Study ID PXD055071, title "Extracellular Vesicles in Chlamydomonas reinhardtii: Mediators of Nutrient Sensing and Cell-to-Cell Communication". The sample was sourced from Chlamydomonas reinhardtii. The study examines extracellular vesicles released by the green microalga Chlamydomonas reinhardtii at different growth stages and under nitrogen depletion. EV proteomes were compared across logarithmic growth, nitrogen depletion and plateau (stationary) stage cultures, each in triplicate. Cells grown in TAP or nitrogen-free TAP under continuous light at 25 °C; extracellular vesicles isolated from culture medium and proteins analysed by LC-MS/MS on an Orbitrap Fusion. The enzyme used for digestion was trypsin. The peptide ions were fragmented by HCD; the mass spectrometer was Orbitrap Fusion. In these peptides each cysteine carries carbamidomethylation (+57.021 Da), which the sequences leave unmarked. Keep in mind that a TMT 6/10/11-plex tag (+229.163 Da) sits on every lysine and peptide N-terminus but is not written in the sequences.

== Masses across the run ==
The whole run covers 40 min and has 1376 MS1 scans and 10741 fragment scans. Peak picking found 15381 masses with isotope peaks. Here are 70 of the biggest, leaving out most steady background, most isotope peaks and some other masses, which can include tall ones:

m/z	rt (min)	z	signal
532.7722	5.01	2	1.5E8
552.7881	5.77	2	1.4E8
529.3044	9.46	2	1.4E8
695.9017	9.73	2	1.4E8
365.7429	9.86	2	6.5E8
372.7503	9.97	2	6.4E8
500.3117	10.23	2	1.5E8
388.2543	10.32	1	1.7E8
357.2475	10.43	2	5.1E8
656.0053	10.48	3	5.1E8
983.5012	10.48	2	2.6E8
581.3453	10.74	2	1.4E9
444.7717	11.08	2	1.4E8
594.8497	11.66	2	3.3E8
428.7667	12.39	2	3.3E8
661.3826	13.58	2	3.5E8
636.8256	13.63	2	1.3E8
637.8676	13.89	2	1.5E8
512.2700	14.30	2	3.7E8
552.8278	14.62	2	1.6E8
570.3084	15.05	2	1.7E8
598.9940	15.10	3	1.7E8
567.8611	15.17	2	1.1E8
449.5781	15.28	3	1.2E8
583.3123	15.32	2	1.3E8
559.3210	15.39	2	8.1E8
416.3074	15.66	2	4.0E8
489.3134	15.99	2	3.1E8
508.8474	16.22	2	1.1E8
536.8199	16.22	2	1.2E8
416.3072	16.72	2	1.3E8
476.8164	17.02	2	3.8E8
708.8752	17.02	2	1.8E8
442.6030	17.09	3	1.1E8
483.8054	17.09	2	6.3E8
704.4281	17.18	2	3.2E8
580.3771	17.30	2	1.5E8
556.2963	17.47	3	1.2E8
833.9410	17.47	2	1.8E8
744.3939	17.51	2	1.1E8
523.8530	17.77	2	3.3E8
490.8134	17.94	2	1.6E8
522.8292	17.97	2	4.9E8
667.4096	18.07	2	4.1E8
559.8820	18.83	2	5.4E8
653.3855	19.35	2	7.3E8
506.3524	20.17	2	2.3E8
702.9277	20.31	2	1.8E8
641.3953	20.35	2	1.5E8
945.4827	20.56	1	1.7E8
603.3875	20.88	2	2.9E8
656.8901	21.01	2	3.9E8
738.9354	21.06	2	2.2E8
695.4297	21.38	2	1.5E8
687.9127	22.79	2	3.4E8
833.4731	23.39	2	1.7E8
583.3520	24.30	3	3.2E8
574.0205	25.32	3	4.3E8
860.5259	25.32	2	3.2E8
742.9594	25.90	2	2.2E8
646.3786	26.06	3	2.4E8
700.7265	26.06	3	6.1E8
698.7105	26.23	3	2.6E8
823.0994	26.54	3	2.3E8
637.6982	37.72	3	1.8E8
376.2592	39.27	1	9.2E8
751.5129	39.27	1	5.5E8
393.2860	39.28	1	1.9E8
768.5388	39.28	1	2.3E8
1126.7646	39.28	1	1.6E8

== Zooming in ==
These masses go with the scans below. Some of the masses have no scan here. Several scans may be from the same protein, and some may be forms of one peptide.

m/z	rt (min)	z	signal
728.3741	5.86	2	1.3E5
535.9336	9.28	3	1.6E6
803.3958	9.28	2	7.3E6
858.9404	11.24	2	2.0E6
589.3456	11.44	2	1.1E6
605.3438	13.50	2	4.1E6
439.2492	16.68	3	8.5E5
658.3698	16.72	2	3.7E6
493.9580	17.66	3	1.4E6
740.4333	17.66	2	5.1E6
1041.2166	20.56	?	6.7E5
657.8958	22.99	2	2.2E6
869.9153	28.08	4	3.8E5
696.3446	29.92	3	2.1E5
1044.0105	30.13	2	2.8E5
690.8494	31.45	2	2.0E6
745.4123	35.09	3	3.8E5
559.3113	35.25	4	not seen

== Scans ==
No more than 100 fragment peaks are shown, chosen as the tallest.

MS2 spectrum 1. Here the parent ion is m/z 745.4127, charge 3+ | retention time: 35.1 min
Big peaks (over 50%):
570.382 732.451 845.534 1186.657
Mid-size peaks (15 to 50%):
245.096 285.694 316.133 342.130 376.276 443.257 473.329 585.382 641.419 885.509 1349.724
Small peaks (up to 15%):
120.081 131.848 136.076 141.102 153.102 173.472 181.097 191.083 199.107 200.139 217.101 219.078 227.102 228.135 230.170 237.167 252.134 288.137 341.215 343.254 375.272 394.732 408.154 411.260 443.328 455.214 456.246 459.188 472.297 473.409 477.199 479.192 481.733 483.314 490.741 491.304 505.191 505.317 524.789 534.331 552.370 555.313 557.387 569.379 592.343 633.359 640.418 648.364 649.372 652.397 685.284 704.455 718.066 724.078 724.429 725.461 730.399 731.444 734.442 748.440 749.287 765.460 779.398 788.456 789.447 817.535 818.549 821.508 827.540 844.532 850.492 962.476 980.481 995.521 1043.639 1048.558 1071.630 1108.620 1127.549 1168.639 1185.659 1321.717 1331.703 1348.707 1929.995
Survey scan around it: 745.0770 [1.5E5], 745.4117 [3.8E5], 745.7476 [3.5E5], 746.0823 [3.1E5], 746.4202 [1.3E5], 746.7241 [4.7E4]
Call: LELFLPEDYPM(ox)APPK (prob. 0.99)
What each peak is: 120.081 (Imm-F) | 136.076 (Imm-Y) | 191.083 (internal M(ox)A-CO) | 199.107 (internal PE-CO) | 217.101 (internal PM(ox)-CO) | 219.078 (internal M(ox)A) | 227.102 (internal PE) | 230.170 (tag ion) | 237.167 (y2^2) | 245.096 (internal PM(ox)) | 285.694 (y3^2) | 316.133 (internal PM(ox)A) | 342.130 (internal PED) | 343.254 (b1) | 376.276 (y1) | 394.732 (y5^2) | 411.260 (y6-CH4SO^2) | 443.257 (y6^2) | 455.214 (internal LPED) | 472.297 (b2) | 473.329 (y2) | 505.191 (internal PEDY) | 524.789 (y7^2) | 552.370 (y3-H2O) | 557.387 (a3) | 570.382 (y3) | 585.382 (b3) | 641.419 (y4) | 704.455 (a4) | 724.078 (p-CH4SO^3) | 732.451 (b4) | 749.287 (internal PEDYPM(ox)) | 788.456 (y5) | 817.535 (a5) | 821.508 (y6-CH4SO) | 845.534 (b5) | 885.509 (y6) | 1043.639 (a7) | 1071.630 (b7) | 1168.639 (b8-H2O) | 1186.657 (b8) | 1321.717 (a9) | 1331.703 (b9-H2O) | 1349.724 (b9)

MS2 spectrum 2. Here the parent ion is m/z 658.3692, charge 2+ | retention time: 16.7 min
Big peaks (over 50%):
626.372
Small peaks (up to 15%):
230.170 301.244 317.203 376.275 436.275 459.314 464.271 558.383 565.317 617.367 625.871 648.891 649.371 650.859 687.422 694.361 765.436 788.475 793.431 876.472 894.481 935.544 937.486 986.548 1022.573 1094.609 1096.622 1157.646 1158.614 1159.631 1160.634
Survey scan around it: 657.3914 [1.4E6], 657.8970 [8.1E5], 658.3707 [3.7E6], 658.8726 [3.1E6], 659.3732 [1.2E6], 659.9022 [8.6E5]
Call: SFTEVM(ox)K (prob. 0.90)
What each peak is: 230.170 (tag ion) | 317.203 (b1) | 376.275 (y1) | 436.275 (a2) | 459.314 (y2-CH4SO) | 464.271 (b2) | 558.383 (y3-CH4SO) | 565.317 (b3) | 626.372 (p-CH4SO^2) | 649.371 (p-H2O^2) | 687.422 (y4-CH4SO) | 694.361 (b4) | 765.436 (a5) | 788.475 (y5-CH4SO) | 793.431 (b5) | 876.472 (b6-CH4SO) | 935.544 (y6-CH4SO)

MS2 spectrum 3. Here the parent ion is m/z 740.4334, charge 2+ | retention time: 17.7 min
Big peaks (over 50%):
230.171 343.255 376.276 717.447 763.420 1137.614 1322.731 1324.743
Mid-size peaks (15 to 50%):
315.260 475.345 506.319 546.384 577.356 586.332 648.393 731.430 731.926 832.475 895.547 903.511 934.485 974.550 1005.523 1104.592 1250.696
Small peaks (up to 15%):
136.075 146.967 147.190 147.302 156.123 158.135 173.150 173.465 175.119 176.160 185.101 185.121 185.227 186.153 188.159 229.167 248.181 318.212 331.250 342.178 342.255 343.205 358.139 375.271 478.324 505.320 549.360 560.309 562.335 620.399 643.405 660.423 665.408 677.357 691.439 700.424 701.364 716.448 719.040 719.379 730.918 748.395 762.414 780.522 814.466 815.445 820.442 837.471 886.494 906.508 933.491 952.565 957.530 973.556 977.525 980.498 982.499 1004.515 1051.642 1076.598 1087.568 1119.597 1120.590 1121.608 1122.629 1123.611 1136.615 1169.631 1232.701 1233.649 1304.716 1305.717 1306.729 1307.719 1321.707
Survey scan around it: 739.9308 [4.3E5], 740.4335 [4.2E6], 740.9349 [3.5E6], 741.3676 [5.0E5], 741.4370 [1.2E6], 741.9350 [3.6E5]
Call: LYAADGNAVK (prob. 0.99)
What each peak is: 136.075 (Imm-Y) | 230.171 (tag ion) | 315.260 (a1) | 342.178 (internal GNAV) | 343.255 (b1) | 358.139 (internal ADGN) | 376.276 (y1) | 475.345 (y2) | 478.324 (a2) | 506.319 (b2) | 546.384 (y3) | 549.360 (a3) | 560.309 (y9-H2O^2) | 577.356 (b3) | 620.399 (a4) | 643.405 (y4-NH3) | 648.393 (b4) | 660.423 (y4) | 700.424 (y5-NH3) | 717.447 (y5) | 731.430 (p-H2O^2) | 731.926 (p-NH3^2) | 763.420 (b5) | 814.466 (y6-H2O) | 815.445 (y6-NH3) | 820.442 (b6) | 832.475 (y6) | 903.511 (y7) | 934.485 (b7) | 957.530 (y8-NH3) | 974.550 (y8) | 977.525 (a8) | 1005.523 (b8) | 1076.598 (a9) | 1087.568 (b9-NH3) | 1104.592 (b9) | 1119.597 (y9-H2O) | 1120.590 (y9-NH3) | 1137.614 (y9)

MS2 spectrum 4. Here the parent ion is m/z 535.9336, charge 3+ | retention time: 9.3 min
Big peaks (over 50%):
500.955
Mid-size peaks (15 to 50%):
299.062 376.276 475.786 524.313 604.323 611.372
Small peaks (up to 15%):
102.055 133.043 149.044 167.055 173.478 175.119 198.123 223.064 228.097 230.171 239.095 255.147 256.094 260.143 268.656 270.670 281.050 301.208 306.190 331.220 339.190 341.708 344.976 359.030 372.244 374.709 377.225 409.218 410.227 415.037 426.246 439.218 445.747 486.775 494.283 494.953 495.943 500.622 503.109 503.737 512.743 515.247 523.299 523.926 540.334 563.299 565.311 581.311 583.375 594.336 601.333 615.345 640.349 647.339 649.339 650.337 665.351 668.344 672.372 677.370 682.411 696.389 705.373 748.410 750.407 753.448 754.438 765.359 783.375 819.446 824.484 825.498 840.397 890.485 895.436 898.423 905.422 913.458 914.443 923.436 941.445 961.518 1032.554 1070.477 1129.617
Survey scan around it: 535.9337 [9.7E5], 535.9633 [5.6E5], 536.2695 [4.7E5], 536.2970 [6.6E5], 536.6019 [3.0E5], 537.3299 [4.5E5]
Call: TYSSDGTECK (prob. 0.99)
What each peak is: 102.055 (Imm-E) | 133.043 (Imm-C(cam)) | 230.171 (tag ion) | 260.143 (y2-NH3^2) | 268.656 (y2^2) | 331.220 (b1) | 376.276 (y1) | 494.283 (b2) | 563.299 (b3-H2O) | 581.311 (b3) | 640.349 (a4) | 647.339 (y3-H2O) | 650.337 (b4-H2O) | 665.351 (y3) | 668.344 (b4) | 765.359 (b5-H2O) | 783.375 (b5) | 840.397 (b6) | 923.436 (b7-H2O) | 941.445 (b7) | 1070.477 (b8)

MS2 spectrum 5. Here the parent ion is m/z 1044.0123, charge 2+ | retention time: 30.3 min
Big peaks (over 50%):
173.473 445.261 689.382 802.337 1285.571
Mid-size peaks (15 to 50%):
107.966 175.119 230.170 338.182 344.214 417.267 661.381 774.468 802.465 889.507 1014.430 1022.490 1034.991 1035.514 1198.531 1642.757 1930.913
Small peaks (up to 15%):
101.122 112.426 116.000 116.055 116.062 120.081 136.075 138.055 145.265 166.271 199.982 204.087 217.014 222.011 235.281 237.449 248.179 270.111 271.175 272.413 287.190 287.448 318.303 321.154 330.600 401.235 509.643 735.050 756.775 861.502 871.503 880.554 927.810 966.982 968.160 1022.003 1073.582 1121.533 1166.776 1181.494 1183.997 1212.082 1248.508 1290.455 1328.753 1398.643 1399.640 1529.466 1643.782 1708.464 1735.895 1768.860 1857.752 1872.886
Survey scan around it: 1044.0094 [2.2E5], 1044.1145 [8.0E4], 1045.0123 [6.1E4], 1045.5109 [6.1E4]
Call: GGTPFISPSPDGMFEYR (prob. 0.99)
What each peak is: 120.081 (Imm-F) | 136.075 (Imm-Y) | 175.119 (y1) | 230.170 (tag ion) | 287.190 (b1) | 321.154 (y2-NH3) | 338.182 (y2) | 344.214 (b2) | 417.267 (a3) | 445.261 (b3) | 689.382 (b5) | 774.468 (a6) | 802.465 (b6) | 1014.430 (y8) | 1073.582 (b9) | 1181.494 (y10-NH3) | 1198.531 (y10) | 1398.643 (y12) | 1399.640 (y12 13C) | 1642.757 (y14)

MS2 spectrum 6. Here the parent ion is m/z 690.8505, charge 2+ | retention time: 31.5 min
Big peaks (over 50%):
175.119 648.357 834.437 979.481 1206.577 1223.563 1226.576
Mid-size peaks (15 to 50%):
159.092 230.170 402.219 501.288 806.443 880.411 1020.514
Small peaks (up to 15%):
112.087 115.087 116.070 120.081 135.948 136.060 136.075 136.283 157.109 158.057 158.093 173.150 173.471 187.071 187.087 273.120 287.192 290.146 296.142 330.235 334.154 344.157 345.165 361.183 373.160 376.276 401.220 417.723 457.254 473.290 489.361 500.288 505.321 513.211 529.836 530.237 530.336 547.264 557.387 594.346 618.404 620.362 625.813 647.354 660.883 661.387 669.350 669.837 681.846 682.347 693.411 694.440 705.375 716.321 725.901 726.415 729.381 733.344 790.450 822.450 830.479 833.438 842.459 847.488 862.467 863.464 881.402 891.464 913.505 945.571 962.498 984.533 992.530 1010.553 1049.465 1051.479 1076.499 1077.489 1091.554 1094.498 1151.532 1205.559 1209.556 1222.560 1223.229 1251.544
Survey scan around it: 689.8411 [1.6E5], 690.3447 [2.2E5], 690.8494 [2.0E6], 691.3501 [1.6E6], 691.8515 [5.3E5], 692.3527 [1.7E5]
Call: GDVFWWADR (prob. 0.99)
What each peak is: 112.087 (Imm-R-NH3) | 120.081 (Imm-F) | 157.109 (y1-H2O) | 158.093 (y1-NH3) | 159.092 (Imm-W) | 175.119 (y1) | 187.071 (internal AD) | 230.170 (tag ion) | 273.120 (y2-NH3) | 287.192 (b1) | 290.146 (y2) | 334.154 (internal FW) | 344.157 (y3-NH3) | 361.183 (y3) | 402.219 (b2) | 473.290 (a3) | 501.288 (b3) | 530.237 (y4-NH3) | 547.264 (y4) | 620.362 (a4) | 648.357 (b4) | 681.846 (p-H2O^2) | 682.347 (p-H2O^2 13C) | 716.321 (y5-NH3) | 733.344 (y5) | 806.443 (a5) | 834.437 (b5) | 880.411 (y6) | 979.481 (y7) | 1020.514 (b6) | 1076.499 (y8-H2O) | 1077.489 (y8-NH3) | 1091.554 (b7) | 1094.498 (y8) | 1206.577 (b8)

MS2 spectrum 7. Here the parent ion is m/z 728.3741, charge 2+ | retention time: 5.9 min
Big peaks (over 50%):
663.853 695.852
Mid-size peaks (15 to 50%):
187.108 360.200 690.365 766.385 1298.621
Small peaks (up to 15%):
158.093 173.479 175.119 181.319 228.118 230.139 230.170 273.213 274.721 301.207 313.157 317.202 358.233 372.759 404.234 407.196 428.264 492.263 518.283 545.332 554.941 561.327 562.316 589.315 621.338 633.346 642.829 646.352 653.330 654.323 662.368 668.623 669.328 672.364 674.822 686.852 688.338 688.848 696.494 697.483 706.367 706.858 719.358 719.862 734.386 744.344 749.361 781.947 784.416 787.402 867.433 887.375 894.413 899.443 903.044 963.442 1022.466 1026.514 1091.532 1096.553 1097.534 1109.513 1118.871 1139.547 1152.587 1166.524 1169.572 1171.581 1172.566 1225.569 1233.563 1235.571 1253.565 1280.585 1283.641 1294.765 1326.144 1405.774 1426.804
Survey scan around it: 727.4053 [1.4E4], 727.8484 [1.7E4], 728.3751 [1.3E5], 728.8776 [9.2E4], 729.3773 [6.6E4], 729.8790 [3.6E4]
Call: SSNATPPPDANR (prob. 0.99)
What each peak is: 158.093 (y1-NH3) | 175.119 (y1) | 230.170 (tag ion) | 317.202 (b1) | 360.200 (y3) | 404.234 (b2) | 518.283 (b3) | 589.315 (b4) | 662.368 (a5) | 669.328 (y6) | 690.365 (b5) | 719.358 (p-H2O^2) | 719.862 (p-NH3^2) | 749.361 (y7-NH3) | 766.385 (y7) | 867.433 (y8) | 1096.553 (b9) | 1139.547 (y11)

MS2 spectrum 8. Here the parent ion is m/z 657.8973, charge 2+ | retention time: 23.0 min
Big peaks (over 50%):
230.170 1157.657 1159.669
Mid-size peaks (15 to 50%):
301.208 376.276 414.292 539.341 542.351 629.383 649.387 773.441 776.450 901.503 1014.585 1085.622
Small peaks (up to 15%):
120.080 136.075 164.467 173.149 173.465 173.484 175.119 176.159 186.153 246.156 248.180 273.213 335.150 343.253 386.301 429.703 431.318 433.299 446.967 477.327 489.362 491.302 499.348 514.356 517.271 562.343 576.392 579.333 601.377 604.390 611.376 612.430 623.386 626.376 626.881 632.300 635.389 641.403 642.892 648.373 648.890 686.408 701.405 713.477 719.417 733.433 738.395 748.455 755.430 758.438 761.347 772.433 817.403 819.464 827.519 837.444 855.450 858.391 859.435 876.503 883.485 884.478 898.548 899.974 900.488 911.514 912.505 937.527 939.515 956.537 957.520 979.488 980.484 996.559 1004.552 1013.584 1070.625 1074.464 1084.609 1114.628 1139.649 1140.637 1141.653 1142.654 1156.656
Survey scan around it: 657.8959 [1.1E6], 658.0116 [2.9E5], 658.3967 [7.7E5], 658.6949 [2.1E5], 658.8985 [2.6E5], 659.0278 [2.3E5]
Call: ALQSFYK (prob. 0.99)
What each peak is: 120.080 (Imm-F) | 136.075 (Imm-Y) | 230.170 (tag ion) | 273.213 (a1) | 301.208 (b1) | 376.276 (y1) | 386.301 (a2) | 414.292 (b2) | 514.356 (a3) | 539.341 (y2) | 542.351 (b3) | 611.376 (b4-H2O) | 629.383 (b4) | 648.890 (p-H2O^2) | 649.387 (p-NH3^2) | 686.408 (y3) | 748.455 (a5) | 755.430 (y4-H2O) | 758.438 (b5-H2O) | 773.441 (y4) | 776.450 (b5) | 883.485 (y5-H2O) | 884.478 (y5-NH3) | 901.503 (y5) | 911.514 (a6) | 939.515 (b6) | 1014.585 (y6)

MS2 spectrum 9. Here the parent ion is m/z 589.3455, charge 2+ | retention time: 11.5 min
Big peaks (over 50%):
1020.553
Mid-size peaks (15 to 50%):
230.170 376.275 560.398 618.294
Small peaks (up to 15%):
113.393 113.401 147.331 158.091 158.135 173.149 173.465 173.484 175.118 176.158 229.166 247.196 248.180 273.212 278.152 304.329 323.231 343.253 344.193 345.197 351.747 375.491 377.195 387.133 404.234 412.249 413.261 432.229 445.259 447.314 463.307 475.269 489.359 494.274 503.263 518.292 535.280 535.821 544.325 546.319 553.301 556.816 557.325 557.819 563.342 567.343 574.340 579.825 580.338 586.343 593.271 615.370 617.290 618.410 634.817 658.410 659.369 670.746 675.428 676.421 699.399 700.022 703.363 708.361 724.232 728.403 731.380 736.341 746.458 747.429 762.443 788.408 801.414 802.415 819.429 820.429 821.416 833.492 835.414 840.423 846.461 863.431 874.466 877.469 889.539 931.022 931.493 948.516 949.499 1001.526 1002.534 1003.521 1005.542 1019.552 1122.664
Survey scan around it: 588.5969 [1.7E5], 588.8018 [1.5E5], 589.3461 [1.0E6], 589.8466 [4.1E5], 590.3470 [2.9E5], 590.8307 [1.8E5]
Call: DSADIAK (prob. 0.99)
What each peak is: 230.170 (tag ion) | 345.197 (b1) | 376.275 (y1) | 404.234 (a2) | 432.229 (b2) | 447.314 (y2) | 475.269 (a3) | 503.263 (b3) | 560.398 (y3) | 580.338 (p-H2O^2) | 618.294 (b4) | 675.428 (y4) | 731.380 (b5) | 746.458 (y5) | 802.415 (b6) | 833.492 (y6)

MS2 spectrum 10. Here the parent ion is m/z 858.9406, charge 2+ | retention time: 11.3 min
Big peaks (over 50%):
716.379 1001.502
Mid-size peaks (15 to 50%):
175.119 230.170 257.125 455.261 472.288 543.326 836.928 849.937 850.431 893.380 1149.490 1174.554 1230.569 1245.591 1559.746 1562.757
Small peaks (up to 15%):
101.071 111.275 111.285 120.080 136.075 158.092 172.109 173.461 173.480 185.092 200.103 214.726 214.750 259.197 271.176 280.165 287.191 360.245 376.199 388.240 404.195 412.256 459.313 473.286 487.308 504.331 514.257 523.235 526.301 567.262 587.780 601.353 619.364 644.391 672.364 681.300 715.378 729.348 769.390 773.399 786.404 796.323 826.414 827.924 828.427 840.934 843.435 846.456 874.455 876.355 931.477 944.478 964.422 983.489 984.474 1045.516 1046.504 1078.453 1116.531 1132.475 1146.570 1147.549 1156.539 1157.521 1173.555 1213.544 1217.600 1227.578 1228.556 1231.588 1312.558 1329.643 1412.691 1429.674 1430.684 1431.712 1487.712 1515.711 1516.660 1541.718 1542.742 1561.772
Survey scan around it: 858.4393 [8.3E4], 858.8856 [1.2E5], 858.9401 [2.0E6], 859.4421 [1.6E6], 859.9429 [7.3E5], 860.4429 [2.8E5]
Call: GTVNDGTGNEAPSLR (prob. 0.99)
What each peak is: 158.092 (y1-NH3) | 175.119 (y1) | 185.092 (internal PS) | 230.170 (tag ion) | 259.197 (a1) | 271.176 (y2-NH3) | 287.191 (b1) | 360.245 (a2) | 388.240 (b2) | 455.261 (y4-NH3) | 459.313 (a3) | 472.288 (y4) | 487.308 (b3) | 526.301 (y5-NH3) | 543.326 (y5) | 601.353 (b4) | 672.364 (y6) | 716.379 (b5) | 769.390 (y7-NH3) | 773.399 (b6) | 786.404 (y7) | 826.414 (y8-NH3) | 843.435 (y8) | 846.456 (a7) | 849.937 (p-H2O^2) | 850.431 (p-NH3^2) | 874.455 (b7) | 931.477 (b8) | 944.478 (y9) | 983.489 (y10-H2O) | 984.474 (y10-NH3) | 1001.502 (y10) | 1045.516 (b9) | 1116.531 (y11) | 1156.539 (b10-H2O) | 1157.521 (b10-NH3) | 1174.554 (b10) | 1213.544 (y12-NH3) | 1217.600 (a11) | 1227.578 (b11-H2O) | 1228.556 (b11-NH3) | 1230.569 (y12) | 1245.591 (b11) | 1329.643 (y13) | 1412.691 (y14-H2O) | 1429.674 (b13) | 1430.684 (y14)

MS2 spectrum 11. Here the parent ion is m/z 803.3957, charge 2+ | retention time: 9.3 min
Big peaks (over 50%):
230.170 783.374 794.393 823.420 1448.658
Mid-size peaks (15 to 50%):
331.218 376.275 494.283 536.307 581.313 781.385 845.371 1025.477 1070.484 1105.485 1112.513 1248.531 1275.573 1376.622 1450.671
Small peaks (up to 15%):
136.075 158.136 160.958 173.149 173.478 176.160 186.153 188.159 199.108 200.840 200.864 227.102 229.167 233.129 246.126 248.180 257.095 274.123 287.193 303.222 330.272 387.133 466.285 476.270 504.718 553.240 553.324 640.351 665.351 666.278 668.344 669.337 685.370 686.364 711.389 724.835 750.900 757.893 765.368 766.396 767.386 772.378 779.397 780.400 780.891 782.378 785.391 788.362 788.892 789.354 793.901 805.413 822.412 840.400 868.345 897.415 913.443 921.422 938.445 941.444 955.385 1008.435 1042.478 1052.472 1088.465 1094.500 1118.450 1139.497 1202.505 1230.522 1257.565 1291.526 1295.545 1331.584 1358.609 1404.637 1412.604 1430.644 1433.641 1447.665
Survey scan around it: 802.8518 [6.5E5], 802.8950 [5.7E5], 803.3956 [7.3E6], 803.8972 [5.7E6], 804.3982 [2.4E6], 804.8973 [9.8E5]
The same neutral mass as scan 4, in a different charge state and at about the same time. Shared peaks include that scan's b3, b4, b5, b6, b7, b8, y1 and y3.
Call: TYSSDGTECK (prob. 0.99)
What each peak is: 136.075 (Imm-Y) | 230.170 (tag ion) | 303.222 (a1) | 331.218 (b1) | 376.275 (y1) | 466.285 (a2) | 476.270 (b2-H2O) | 494.283 (b2) | 536.307 (y2) | 553.324 (a3) | 581.313 (b3) | 640.351 (a4) | 665.351 (y3) | 668.344 (b4) | 765.368 (b5-H2O) | 766.396 (y4) | 783.374 (b5) | 794.393 (p-H2O^2) | 805.413 (y5-H2O) | 823.420 (y5) | 840.400 (b6) | 913.443 (a7) | 921.422 (y6-NH3) | 938.445 (y6) | 941.444 (b7) | 1025.477 (y7) | 1052.472 (b8-H2O) | 1070.484 (b8) | 1094.500 (y8-H2O) | 1112.513 (y8) | 1230.522 (b9) | 1257.565 (y9-H2O) | 1275.573 (y9)

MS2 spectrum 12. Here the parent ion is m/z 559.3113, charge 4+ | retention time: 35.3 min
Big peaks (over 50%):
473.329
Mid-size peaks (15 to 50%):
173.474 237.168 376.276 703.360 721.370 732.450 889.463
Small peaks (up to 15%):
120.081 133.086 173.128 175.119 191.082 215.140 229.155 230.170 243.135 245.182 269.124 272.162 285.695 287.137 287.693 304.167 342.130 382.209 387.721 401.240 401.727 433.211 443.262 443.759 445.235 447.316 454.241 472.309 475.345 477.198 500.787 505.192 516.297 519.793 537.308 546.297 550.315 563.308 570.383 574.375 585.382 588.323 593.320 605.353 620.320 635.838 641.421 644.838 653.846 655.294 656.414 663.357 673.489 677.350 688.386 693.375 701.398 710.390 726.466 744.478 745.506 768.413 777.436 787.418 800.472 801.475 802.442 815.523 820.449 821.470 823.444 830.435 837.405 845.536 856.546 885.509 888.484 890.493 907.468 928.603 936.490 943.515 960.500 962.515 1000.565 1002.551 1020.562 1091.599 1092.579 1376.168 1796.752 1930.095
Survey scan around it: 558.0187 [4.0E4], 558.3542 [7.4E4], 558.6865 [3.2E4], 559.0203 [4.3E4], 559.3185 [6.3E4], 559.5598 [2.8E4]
The same neutral mass as scan 1, in a different charge state and at about the same time. Recurring here: scan 1's y1, y2, y2^2, y3, y3^2, y4, y6 and y6^2.
Call: LELFLPEDYPM(ox)APPK (prob. 0.99)
What each peak is: 120.081 (Imm-F) | 230.170 (tag ion) | 237.168 (y2^2) | 285.695 (y3^2) | 342.130 (internal PED) | 376.276 (y1) | 443.262 (y6^2) | 473.329 (y2) | 505.192 (internal PEDY) | 570.383 (y3) | 585.382 (b3) | 641.421 (y4) | 732.450 (b4) | 845.536 (b5) | 885.509 (y6)

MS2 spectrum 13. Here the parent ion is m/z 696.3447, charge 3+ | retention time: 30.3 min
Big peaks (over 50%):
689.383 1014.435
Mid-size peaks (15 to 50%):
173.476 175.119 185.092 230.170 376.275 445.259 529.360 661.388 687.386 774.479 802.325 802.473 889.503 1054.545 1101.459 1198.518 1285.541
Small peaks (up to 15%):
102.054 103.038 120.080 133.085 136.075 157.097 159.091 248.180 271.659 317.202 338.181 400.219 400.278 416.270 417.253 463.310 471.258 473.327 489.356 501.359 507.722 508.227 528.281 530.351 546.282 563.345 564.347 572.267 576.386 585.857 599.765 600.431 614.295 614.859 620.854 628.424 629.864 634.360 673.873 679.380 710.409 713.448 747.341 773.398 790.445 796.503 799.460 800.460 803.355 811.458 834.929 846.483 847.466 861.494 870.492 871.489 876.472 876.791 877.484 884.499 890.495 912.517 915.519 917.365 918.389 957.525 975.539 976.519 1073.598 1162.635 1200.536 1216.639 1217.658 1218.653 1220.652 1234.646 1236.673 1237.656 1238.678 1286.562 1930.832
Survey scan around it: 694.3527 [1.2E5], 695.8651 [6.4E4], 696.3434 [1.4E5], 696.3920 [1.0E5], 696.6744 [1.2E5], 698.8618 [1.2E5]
Same neutral mass as scan 5, at another charge and at about the same time. Recurring here: scan 5's b3, b5, b6, b9, y1, y2, y8 and y10.
Call: GGTPFISPSPDGMFEYR (prob. 0.99)
What each peak is: 102.054 (Imm-E) | 120.080 (Imm-F) | 136.075 (Imm-Y) | 175.119 (y1) | 230.170 (tag ion) | 338.181 (y2) | 445.259 (b3) | 507.722 (y8^2) | 508.227 (y8^2 13C) | 599.765 (y10^2) | 614.295 (y4) | 661.388 (a5) | 689.383 (b5) | 802.473 (b6) | 871.489 (b7-H2O) | 889.503 (b7) | 917.365 (y7) | 1014.435 (y8) | 1073.598 (b9) | 1101.459 (y9) | 1198.518 (y10) | 1285.541 (y11)

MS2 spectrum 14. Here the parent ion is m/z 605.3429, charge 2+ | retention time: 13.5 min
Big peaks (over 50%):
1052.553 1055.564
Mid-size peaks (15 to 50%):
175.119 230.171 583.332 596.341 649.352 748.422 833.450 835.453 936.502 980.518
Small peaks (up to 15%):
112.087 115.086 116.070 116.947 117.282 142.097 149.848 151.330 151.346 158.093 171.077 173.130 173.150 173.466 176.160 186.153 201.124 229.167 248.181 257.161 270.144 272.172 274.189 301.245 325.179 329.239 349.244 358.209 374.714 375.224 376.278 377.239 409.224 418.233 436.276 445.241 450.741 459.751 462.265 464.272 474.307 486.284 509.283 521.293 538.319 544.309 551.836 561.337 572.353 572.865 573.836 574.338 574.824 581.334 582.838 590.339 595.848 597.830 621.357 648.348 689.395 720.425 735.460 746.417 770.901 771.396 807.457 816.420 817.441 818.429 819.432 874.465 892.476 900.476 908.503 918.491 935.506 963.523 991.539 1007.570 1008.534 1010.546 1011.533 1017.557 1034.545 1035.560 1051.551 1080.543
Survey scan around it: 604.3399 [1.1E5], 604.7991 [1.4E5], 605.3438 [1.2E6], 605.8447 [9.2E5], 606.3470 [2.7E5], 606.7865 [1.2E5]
Call: FSGQVSTVR (prob. 0.99)
What each peak is: 112.087 (Imm-R-NH3) | 158.093 (y1-NH3) | 173.130 (internal TV-CO) | 175.119 (y1) | 201.124 (internal TV) | 230.171 (tag ion) | 257.161 (y2-NH3) | 274.189 (y2) | 349.244 (a1) | 358.209 (y3-NH3) | 377.239 (b1) | 436.276 (a2) | 445.241 (y4-NH3) | 462.265 (y4) | 464.272 (b2) | 521.293 (b3) | 544.309 (y5-NH3) | 561.337 (y5) | 596.341 (p-H2O^2) | 621.357 (a4) | 649.352 (b4) | 689.395 (y6) | 720.425 (a5) | 746.417 (y7) | 748.422 (b5) | 807.457 (a6) | 816.420 (y8-NH3) | 817.441 (b6-H2O) | 818.429 (b6-NH3) | 833.450 (y8) | 835.453 (b6) | 908.503 (a7) | 918.491 (b7-H2O) | 936.502 (b7) | 1007.570 (a8) | 1017.557 (b8-H2O) | 1035.560 (b8)

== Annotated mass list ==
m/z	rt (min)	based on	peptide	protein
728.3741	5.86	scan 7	SSNATPPPDANR	4-hydroxy-4-methyl-2-oxoglutarate aldolase (A0A2K3D0A3)
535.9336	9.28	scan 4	TYSSDGTECK	C-type lectin domain-containing protein (A0A2K3CTD2)
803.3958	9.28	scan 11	TYSSDGTECK	C-type lectin domain-containing protein (A0A2K3CTD2)
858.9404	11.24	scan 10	GTVNDGTGNEAPSLR	C-type lectin domain-containing protein (A0A2K3CTD2)
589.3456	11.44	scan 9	DSADIAK	4-hydroxy-4-methyl-2-oxoglutarate aldolase (A0A2K3D0A3)
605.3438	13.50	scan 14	FSGQVSTVR	4-hydroxy-4-methyl-2-oxoglutarate aldolase (A0A2K3D0A3)
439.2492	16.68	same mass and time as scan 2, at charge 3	SFTEVM(ox)K	Uncharacterized protein (A0A2K3CQB1)
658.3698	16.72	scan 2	SFTEVM(ox)K	Uncharacterized protein (A0A2K3CQB1)
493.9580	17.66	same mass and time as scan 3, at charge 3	LYAADGNAVK	Uncharacterized protein (A0A2K3CQB1)
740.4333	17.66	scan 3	LYAADGNAVK	Uncharacterized protein (A0A2K3CQB1)
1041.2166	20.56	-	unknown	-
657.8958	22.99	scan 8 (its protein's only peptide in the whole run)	ALQSFYK	Carboxypeptidase (A0A2K3E3E4) (rests on one peptide)
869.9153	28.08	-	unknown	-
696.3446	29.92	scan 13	GGTPFISPSPDGMFEYR	FAS1 domain-containing protein (A0A2K3CSC7)
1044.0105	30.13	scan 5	GGTPFISPSPDGMFEYR	FAS1 domain-containing protein (A0A2K3CSC7)
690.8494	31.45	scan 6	GDVFWWADR	FAS1 domain-containing protein (A0A2K3CSC7)
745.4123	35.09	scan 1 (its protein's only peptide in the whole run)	LELFLPEDYPM(ox)APPK	Uncharacterized protein (A8HQ77) (rests on one peptide)
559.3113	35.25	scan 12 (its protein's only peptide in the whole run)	LELFLPEDYPM(ox)APPK	Uncharacterized protein (A8HQ77) (rests on one peptide)

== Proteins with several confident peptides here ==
- Scans 2 and 3: 2 peptides of Uncharacterized protein (CHLRE_17g721250v5, A0A2K3CQB1). These scans cover residues 8-14 and 86-95 of its 443 residues.
- Scans 4, 10 and 11: 2 peptides of C-type lectin domain-containing protein (CHLRE_16g658800v5, A0A2K3CTD2). These scans cover residues 195-209 and 363-372 of its 390 residues.
- Scans 5, 6 and 13: 2 peptides of FAS1 domain-containing protein (CHLRE_16g693950v5, A0A2K3CSC7). These scans cover residues 544-552 and 750-766 of its 927 residues.
- Scans 7, 9 and 14: 3 peptides of 4-hydroxy-4-methyl-2-oxoglutarate aldolase (CHLRE_13g578150v5, A0A2K3D0A3). These scans cover residues 2-13, 54-62 and 120-126 of its 182 residues.